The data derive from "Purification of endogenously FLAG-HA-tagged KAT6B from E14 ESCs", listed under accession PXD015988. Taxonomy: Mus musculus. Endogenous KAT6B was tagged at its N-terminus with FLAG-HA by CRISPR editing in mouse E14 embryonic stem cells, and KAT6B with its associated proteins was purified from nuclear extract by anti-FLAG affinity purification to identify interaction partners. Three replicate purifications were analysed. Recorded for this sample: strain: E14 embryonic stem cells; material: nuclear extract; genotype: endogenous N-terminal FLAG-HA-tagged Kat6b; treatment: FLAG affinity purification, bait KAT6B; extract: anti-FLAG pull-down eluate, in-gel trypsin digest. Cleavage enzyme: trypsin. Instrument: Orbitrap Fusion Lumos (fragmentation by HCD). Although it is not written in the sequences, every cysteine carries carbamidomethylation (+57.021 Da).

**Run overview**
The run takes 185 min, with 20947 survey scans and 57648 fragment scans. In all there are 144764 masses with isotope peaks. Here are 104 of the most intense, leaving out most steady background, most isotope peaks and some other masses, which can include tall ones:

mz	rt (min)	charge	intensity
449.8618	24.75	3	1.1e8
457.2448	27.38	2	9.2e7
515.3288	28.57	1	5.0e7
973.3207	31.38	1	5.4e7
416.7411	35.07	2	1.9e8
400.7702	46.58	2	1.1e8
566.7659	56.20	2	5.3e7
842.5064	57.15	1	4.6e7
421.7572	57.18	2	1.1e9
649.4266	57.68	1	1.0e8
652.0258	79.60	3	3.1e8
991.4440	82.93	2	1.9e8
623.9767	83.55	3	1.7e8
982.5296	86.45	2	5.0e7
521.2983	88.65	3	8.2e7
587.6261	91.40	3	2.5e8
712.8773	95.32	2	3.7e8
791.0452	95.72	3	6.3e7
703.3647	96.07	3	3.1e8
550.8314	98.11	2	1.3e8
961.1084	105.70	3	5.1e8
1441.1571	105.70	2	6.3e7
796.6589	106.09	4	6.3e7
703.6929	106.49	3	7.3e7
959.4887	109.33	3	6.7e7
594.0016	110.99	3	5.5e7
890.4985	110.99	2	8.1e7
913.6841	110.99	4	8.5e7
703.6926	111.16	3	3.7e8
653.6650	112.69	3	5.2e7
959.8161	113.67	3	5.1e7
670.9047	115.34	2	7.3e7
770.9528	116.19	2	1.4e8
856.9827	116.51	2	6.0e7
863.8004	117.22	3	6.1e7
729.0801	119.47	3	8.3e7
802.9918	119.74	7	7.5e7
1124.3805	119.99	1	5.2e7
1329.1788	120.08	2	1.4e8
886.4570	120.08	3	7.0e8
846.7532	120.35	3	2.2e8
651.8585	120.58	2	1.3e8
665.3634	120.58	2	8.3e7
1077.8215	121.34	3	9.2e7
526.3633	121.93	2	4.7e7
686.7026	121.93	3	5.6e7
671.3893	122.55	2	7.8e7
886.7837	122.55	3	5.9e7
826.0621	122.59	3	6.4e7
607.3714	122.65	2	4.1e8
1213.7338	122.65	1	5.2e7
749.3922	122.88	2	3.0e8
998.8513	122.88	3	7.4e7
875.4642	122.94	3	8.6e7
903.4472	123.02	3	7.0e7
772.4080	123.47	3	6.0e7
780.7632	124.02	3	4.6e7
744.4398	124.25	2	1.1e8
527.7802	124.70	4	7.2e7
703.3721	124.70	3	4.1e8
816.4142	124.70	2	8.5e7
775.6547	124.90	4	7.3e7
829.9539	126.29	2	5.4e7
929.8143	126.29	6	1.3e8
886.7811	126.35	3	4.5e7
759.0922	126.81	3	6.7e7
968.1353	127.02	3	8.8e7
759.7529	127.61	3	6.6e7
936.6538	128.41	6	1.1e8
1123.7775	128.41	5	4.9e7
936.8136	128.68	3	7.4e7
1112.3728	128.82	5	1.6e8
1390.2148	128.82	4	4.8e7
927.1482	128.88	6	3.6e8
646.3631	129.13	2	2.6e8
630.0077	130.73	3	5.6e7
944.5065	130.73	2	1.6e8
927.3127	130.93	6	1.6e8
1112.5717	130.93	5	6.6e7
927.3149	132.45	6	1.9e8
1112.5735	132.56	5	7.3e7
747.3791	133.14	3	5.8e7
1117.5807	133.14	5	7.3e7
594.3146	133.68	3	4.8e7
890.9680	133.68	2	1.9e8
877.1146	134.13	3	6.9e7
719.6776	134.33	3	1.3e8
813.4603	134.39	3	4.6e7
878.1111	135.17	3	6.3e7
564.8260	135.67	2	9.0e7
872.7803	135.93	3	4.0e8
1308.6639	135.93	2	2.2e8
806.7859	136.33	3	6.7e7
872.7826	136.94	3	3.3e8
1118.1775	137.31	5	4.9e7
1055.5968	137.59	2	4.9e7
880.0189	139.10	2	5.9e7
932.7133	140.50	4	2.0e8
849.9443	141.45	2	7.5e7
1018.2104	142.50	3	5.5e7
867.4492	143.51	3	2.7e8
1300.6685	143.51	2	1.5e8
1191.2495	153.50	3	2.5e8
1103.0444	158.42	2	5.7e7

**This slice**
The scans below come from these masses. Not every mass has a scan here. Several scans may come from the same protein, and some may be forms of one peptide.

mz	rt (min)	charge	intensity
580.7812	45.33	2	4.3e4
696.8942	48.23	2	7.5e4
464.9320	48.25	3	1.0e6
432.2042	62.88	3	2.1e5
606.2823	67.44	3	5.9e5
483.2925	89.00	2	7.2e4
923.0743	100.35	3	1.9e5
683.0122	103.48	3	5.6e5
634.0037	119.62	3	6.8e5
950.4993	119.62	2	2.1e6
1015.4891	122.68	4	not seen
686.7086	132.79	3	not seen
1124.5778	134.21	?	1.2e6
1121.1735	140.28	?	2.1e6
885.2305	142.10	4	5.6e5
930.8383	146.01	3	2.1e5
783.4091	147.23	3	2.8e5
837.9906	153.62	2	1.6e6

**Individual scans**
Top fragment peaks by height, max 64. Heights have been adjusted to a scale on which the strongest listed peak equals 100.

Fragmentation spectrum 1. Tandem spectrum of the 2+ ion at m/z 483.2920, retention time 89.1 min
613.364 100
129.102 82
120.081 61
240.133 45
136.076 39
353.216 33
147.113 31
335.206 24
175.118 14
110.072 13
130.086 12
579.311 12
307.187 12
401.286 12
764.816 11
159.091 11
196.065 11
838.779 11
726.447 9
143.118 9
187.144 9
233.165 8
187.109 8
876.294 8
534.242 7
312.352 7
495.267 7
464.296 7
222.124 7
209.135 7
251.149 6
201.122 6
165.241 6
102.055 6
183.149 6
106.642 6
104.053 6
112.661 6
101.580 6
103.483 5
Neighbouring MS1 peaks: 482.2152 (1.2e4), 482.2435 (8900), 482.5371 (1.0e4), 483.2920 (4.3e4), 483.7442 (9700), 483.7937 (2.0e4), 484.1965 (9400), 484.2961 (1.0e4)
Ion assignments:
175.118: y1 +R
401.286: y3 +LL
613.364: y5 +PD
307.187: y5²⁺
726.447: y6 +L
240.133: b2 +[Gln->pyro-Glu]-QK
353.216: b3 +L
222.124: b2-H2O
335.206: b3-H2O
Proposed sequence: [Gln->pyro-Glu]-QKLPDLLR
ID confidence: almost certain

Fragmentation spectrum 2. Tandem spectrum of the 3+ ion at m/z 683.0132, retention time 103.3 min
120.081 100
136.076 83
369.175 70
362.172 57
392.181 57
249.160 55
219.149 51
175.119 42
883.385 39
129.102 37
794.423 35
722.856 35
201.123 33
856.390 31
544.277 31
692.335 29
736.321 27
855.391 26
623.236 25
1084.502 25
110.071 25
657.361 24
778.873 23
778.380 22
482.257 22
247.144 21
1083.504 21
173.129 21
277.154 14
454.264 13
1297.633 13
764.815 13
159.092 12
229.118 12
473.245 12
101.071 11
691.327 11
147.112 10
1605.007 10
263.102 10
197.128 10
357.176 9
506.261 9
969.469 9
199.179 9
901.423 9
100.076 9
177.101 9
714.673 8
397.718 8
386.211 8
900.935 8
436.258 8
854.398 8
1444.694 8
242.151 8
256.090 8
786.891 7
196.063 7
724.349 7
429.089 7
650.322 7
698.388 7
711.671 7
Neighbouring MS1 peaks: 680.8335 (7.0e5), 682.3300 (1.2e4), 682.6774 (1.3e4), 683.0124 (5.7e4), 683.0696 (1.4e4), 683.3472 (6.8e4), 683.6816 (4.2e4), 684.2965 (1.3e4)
Ion assignments:
175.119: y1 +R
386.211: y3 +PN
473.245: y4 +S
544.277: y5 +A
657.361: y6 +L
794.423: y7 +H
397.718: y7²⁺
454.264: y8²⁺ +I
1297.633: y12
1444.694: y13 +F
722.856: y13²⁺
786.891: y14²⁺ +Q
900.935: y16²⁺ +DL
247.144: b2 +VF
362.172: b3 +D
778.380: y14-NH3²⁺
219.149: a2
357.176: int DLQ
101.071: imm Q
110.071: imm H
120.081: imm F
Proposed sequence: VFDLQFSTDSIHLASPNR
ID confidence: almost certain

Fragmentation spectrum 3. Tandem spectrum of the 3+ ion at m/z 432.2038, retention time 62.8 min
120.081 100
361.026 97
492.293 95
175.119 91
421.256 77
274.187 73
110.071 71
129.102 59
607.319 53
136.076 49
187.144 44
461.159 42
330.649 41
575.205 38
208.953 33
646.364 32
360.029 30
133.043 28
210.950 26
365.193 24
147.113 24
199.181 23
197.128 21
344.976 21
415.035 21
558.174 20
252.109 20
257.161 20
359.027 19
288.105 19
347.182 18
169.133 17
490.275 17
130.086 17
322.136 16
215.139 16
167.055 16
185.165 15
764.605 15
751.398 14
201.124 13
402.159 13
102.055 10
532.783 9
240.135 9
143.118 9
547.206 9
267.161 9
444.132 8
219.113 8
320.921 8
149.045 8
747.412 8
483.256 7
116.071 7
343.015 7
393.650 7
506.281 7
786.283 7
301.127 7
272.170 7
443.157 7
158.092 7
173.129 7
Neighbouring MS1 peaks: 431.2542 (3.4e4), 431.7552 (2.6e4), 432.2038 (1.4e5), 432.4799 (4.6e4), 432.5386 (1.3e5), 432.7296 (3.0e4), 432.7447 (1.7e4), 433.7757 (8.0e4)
Ion assignments:
175.119: y1 +R
274.187: y2 +V
421.256: y3 +F
492.293: y4 +A
607.319: y5 +D
461.159: b3 +CYH
575.205: b4 +N
288.105: b4²⁺
402.159: b6²⁺ +LD
158.092: y1-NH3
257.161: y2-NH3
558.174: b4-NH3
786.283: b6-NH3
393.650: b6-NH3²⁺
133.043: a1
547.206: a4
219.113: int AF
252.109: int HN
301.127: int YH
365.193: int HNL
110.071: imm H
120.081: imm F
136.076: imm Y
Proposed sequence: CYHNLDAFVR
ID confidence: almost certain

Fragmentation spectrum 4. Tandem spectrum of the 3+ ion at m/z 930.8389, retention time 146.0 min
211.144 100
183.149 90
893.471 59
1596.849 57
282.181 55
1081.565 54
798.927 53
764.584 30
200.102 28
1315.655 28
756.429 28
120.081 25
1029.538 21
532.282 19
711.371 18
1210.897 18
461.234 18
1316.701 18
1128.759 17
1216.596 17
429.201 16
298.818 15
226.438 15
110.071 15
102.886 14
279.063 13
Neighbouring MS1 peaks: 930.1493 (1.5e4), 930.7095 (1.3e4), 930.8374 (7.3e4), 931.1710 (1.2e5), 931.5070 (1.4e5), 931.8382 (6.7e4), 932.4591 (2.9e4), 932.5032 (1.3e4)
Ion assignments:
461.234: y4
711.371: y6 +HL
1596.849: y14
798.927: y14²⁺
211.144: b2 +LP
1081.565: b10
183.149: a2
200.102: int AQ
282.181: int PLA
110.071: imm H
120.081: imm F
Proposed sequence: LPPLM[Oxidation]AQNLSIPLAFACLLHLANEK
ID confidence: about even

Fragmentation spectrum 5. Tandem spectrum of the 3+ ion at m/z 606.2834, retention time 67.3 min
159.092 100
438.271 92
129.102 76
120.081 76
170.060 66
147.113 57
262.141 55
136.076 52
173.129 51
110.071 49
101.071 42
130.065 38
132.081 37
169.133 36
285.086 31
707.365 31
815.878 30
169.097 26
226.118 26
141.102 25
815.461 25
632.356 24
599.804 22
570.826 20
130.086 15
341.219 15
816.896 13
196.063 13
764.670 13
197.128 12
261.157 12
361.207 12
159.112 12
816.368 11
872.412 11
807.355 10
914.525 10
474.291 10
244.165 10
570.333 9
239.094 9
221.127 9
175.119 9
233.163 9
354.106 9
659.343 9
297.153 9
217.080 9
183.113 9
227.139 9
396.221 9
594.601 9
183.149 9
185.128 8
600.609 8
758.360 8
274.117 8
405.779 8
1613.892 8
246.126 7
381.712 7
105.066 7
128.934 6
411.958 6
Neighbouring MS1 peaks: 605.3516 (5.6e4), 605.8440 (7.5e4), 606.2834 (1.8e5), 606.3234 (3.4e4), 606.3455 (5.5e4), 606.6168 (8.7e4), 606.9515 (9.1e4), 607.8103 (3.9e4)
Ion assignments:
147.113: y1 +K
262.141: y2 +D
361.207: y3 +V
474.291: y4 +L
632.356: y6 +SA
599.804: y11²⁺
758.360: y14²⁺ +SET
815.878: y15²⁺ +D
129.102: y1-H2O
130.086: y1-NH3
807.355: y15-NH3²⁺
274.117: a2
600.609: precursor-NH3³⁺
110.071: imm H
159.092: imm W
Proposed sequence: WDSETHNESVSALVDK
ID confidence: almost certain

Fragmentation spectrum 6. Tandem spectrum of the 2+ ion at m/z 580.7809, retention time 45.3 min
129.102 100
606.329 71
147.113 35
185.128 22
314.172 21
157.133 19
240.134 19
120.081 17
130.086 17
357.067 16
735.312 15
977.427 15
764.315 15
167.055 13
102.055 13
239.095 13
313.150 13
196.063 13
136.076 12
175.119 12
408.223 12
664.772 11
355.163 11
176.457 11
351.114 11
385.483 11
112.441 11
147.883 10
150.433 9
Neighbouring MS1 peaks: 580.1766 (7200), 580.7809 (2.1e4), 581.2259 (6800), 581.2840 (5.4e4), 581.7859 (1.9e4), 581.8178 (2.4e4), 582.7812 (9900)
Ion assignments:
147.113: y1 +K
408.223: y3 +NF
606.329: y5 +PT
240.134: b2 +[Gln->pyro-Glu]-QK
355.163: b3 +D
129.102: y1-H2O
130.086: y1-NH3
313.150: int PTN
102.055: imm E
120.081: imm F
Proposed sequence: [Gln->pyro-Glu]-QKDAEPTNFK
ID confidence: almost certain

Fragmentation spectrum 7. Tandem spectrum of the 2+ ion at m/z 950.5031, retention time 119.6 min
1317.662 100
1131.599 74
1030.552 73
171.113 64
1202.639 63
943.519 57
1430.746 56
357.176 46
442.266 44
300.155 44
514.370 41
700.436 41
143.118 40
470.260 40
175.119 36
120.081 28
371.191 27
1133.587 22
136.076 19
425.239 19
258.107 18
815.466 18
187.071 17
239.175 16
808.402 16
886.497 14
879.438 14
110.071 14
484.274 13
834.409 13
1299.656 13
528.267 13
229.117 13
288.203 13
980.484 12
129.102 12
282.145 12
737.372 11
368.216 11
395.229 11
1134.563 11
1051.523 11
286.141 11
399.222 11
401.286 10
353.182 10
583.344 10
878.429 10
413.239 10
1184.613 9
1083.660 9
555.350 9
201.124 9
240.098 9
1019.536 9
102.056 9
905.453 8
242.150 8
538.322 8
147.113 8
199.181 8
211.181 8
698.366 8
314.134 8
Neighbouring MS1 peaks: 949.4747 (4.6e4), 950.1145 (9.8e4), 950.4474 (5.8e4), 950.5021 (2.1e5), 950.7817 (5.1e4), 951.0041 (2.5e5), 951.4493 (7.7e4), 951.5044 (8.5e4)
Ion assignments:
175.119: y1 +R
288.203: y2 +L
401.286: y3 +L
514.370: y4 +L
700.436: y6 +AD
815.466: y7 +D
886.497: y8 +A
943.519: y9 +G
1030.552: y10 +S
1131.599: y11 +T
1202.639: y12 +A
1317.662: y13 +D
1430.746: y14 +L
171.113: b2 +AV
300.155: b3 +E
357.176: b4 +G
470.260: b5 +L
583.344: b6 +L
698.366: b7 +D
1299.656: y13-H2O
282.145: b3-H2O
143.118: a2
442.266: a5
555.350: a6
187.071: int EG
201.124: int VE-CO
229.117: int VE
258.107: int ADA
286.141: int VEG
399.222: int VEGL
413.239: int EGLL
102.056: imm E
Proposed sequence: AVEGLLDATSGADADLLLR
ID confidence: almost certain

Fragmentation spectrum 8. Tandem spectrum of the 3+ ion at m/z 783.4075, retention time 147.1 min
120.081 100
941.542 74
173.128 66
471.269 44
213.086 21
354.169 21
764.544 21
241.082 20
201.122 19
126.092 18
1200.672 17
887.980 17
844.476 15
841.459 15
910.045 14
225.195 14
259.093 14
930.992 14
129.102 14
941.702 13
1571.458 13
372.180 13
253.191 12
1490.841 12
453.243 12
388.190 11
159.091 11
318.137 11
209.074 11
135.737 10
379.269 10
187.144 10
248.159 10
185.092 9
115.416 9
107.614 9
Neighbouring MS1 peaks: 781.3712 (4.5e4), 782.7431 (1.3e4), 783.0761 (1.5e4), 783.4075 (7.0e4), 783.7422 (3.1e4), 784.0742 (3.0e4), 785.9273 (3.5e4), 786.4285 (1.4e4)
Ion assignments:
248.159: y2 +TK
844.476: y7
941.542: y8 +P
471.269: y8²⁺
887.980: y16²⁺
201.122: b2 +SL
129.102: y1-H2O
173.128: a2
453.243: int PQQV
120.081: imm F
159.091: imm W
Proposed sequence: SLEGWLINAMSGFPQQVIQTK selected as M+1
ID confidence: highly likely

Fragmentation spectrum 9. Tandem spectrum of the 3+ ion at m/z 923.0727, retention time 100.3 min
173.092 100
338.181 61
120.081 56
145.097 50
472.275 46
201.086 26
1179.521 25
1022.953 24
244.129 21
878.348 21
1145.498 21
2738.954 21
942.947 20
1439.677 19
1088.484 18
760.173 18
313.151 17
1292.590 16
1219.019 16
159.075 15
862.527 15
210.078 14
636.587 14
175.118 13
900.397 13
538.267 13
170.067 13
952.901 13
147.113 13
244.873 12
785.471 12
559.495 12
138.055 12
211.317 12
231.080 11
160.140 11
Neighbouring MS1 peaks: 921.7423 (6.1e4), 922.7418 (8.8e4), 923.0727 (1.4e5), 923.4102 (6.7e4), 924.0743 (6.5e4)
Ion assignments:
175.118: y1 +R
338.181: y2 +Y
878.348: y6
1179.521: y9 +STL
1292.590: y10 +L
1439.677: y11 +F
942.947: y16²⁺
1022.953: y17²⁺ +C
173.092: b2 +TA
244.129: b3 +A
313.151: b4-H2O
145.097: a2
159.075: int AS
120.081: imm F
Proposed sequence: TAASFDECSTTGVFLSTLHCQDYR selected as M+1
ID confidence: highly likely

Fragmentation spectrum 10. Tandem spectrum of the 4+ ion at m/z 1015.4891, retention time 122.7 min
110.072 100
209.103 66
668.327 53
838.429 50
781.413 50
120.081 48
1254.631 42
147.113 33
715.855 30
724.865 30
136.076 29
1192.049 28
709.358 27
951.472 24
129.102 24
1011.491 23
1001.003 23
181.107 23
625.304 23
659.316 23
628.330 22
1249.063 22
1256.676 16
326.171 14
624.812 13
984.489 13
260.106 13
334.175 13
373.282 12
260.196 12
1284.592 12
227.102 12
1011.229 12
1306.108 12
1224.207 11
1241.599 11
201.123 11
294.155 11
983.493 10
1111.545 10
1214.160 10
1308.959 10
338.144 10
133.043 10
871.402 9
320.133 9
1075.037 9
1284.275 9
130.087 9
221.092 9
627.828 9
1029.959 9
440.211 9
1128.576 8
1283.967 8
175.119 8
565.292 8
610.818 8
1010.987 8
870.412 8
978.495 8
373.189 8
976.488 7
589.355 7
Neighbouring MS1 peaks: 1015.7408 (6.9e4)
Ion assignments:
147.113: y1 +K
260.196: y2 +L
373.282: y3 +I
589.355: y5 +TD
1254.631: y11
627.828: y11²⁺
709.358: y12²⁺ +Y
1192.049: y20²⁺
1249.063: y21²⁺ +N
1283.967: y33³⁺
209.103: b2 +HA
338.144: b3 +E
870.412: b8
983.493: b9 +I
1111.545: b10 +Q
624.812: b11²⁺ +H
668.327: b12²⁺ +S
724.865: b13²⁺ +L
781.413: b14²⁺ +I
838.429: b15²⁺ +N
951.472: b17²⁺ +PE
1001.003: b18²⁺ +V
129.102: y1-H2O
130.087: y1-NH3
320.133: b3-H2O
659.316: b12-H2O²⁺
715.855: b13-H2O²⁺
181.107: a2
1010.987: precursor-NH3⁴⁺
201.123: int LS
227.102: int PE
326.171: int PEV
440.211: int NPEV
110.072: imm H
120.081: imm F
133.043: imm C(cam)
136.076: imm Y
628.330: y11²⁺ iso1
984.489: b9 iso1
Proposed sequence: HAEGQLSFIQHSLINPEVFCFADYPCHTVATDILK selected as M+1
ID confidence: more likely than not

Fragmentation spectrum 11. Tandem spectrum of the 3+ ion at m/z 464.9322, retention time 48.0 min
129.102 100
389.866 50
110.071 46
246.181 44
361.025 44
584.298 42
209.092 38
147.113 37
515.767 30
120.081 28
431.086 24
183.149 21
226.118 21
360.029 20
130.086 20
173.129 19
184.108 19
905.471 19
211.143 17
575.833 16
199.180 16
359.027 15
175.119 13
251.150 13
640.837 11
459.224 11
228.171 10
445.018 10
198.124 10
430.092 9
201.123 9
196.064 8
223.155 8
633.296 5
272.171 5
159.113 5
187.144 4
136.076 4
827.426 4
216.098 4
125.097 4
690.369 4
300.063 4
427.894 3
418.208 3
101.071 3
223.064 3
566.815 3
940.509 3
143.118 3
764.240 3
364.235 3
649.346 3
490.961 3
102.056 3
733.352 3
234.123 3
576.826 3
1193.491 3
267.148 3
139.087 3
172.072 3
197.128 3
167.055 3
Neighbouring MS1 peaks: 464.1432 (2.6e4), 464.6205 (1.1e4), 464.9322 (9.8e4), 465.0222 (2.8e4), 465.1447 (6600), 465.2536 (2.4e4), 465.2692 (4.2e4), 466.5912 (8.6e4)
Ion assignments:
147.113: y1 +K
246.181: y2 +V
690.369: y6
827.426: y7 +H
940.509: y8 +L
575.833: y10²⁺ +PI
129.102: y1-H2O
130.086: y1-NH3
228.171: y2-H2O
566.815: y10-H2O²⁺
226.118: b2-NH3
364.235: int ILH
110.071: imm H
Proposed sequence: NKPILHTDLDVK
ID confidence: almost certain

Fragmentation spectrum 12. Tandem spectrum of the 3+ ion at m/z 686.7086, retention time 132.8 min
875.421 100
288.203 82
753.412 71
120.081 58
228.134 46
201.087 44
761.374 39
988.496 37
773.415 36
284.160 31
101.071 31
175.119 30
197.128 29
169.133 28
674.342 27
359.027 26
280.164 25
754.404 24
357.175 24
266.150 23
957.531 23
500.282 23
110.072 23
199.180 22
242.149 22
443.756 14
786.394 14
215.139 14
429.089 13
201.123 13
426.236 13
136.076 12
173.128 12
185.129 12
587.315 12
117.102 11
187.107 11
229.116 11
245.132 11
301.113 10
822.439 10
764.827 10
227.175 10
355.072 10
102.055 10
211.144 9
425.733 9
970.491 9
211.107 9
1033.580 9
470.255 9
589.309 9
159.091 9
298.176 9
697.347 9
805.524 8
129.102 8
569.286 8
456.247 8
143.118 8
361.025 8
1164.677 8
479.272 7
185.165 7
Ion assignments:
175.119: y1 +R
288.203: y2 +L
500.282: y4 +PD
587.315: y5 +S
674.342: y6 +S
761.374: y7 +S
875.421: y8 +N
988.496: y9 +L
228.134: b2 +VQ
357.175: b3 +E
456.247: b4 +V
773.415: b7 +IFG
957.531: b9 +LA
970.491: y9-H2O
211.107: b2-NH3
185.129: int LA
199.180: int LL-CO
201.123: int EV-CO
227.175: int LL
229.116: int EV
242.149: int GLA
101.071: imm Q
102.055: imm E
120.081: imm F
Proposed sequence: VQEVIFGLALLNSSSPDLR
ID confidence: almost certain

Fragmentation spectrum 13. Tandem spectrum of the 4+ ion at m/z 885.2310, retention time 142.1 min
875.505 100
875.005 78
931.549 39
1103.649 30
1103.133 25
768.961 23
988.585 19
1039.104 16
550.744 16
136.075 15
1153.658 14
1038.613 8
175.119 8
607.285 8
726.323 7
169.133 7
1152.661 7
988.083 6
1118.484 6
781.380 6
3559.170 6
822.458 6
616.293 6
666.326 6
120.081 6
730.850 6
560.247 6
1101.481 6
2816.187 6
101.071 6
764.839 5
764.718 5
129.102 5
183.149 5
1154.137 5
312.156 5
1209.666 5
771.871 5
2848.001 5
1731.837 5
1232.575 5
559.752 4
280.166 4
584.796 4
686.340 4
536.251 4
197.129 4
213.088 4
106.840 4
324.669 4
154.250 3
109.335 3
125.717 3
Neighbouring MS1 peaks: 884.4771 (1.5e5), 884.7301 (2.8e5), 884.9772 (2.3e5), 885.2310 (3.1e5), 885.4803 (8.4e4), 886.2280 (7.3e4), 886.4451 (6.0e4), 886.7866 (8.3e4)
Ion assignments:
175.119: y1 +R
875.505: y8
768.961: y14²⁺
875.005: y16²⁺ +PD
931.549: y17²⁺ +I
988.083: y18²⁺ +L
1038.613: y19²⁺ +T
1103.133: y20²⁺ +E
1152.661: y21²⁺ +V
726.323: b6
1118.484: b9 +YQT
559.752: b9²⁺
616.293: b10²⁺ +L
1101.481: b9-NH3
550.744: b9-H2O²⁺
607.285: b10-H2O²⁺
771.871: b13-H2O²⁺
169.133: int PV-CO
197.129: int PV
213.088: int PD
312.156: int PDV
101.071: imm Q
136.075: imm Y
988.585: y18²⁺ iso1
Proposed sequence: SCDHILYQTLVETLIPDVLRPVPSSLTQAIR selected as M+3
ID confidence: highly likely

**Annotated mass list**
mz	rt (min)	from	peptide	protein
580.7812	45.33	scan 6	[Gln->pyro-Glu]-QKDAEPTNFK	Ncaph
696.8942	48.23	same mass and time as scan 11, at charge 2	NKPILHTDLDVK	Cnot1
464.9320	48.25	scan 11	NKPILHTDLDVK	Cnot1
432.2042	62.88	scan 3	CYHNLDAFVR	Cnot1
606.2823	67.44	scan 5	WDSETHNESVSALVDK	Ncaph
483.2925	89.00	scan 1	[Gln->pyro-Glu]-QKLPDLLR	Cnot1
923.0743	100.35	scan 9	TAASFDECSTTGVFLSTLHCQDYR selected as M+1	Ncaph
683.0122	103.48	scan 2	VFDLQFSTDSIHLASPNR	Ncaph
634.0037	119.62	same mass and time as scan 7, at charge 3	AVEGLLDATSGADADLLLR	Cnot1
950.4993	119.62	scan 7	AVEGLLDATSGADADLLLR	Cnot1
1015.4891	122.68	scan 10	HAEGQLSFIQHSLINPEVFCFADYPCHTVATDILK selected as M+1 (uncertain)	Cnot1, if the peptide is right
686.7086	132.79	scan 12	VQEVIFGLALLNSSSPDLR	Cnot1
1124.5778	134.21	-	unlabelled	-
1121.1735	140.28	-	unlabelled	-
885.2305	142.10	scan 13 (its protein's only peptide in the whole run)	SCDHILYQTLVETLIPDVLRPVPSSLTQAIR selected as M+3	Rfx2 (rests on one peptide)
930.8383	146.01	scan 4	LPPLM[Oxidation]AQNLSIPLAFACLLHLANEK (uncertain)	Ncaph, if the peptide is right
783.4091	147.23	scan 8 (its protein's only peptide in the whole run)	SLEGWLINAMSGFPQQVIQTK selected as M+1	Rfx2 (rests on one peptide)
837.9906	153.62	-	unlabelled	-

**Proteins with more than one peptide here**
- Scans 1, 3, 7, 11 and 12: 5 peptides of CCR4-NOT transcription complex subunit 1 (Cnot1, Q6ZQ08). These scans cover residues 124-142, 151-158, 1206-1217, 1664-1682 and 1931-1940 of its 2375 residues. Scan 10 may belong here too.
- Scans 2, 5, 6 and 9: 4 peptides of Condensin complex subunit 2 (Ncaph, Q8C156). These scans cover residues 69-86, 138-147, 242-265 and 321-336 of its 731 residues. Scan 4 may belong here too.
- Scans 8 and 13: 2 peptides of DNA-binding protein RFX2 (Rfx2, P48379). These scans cover residues 440-470 and 475-495 of its 717 residues.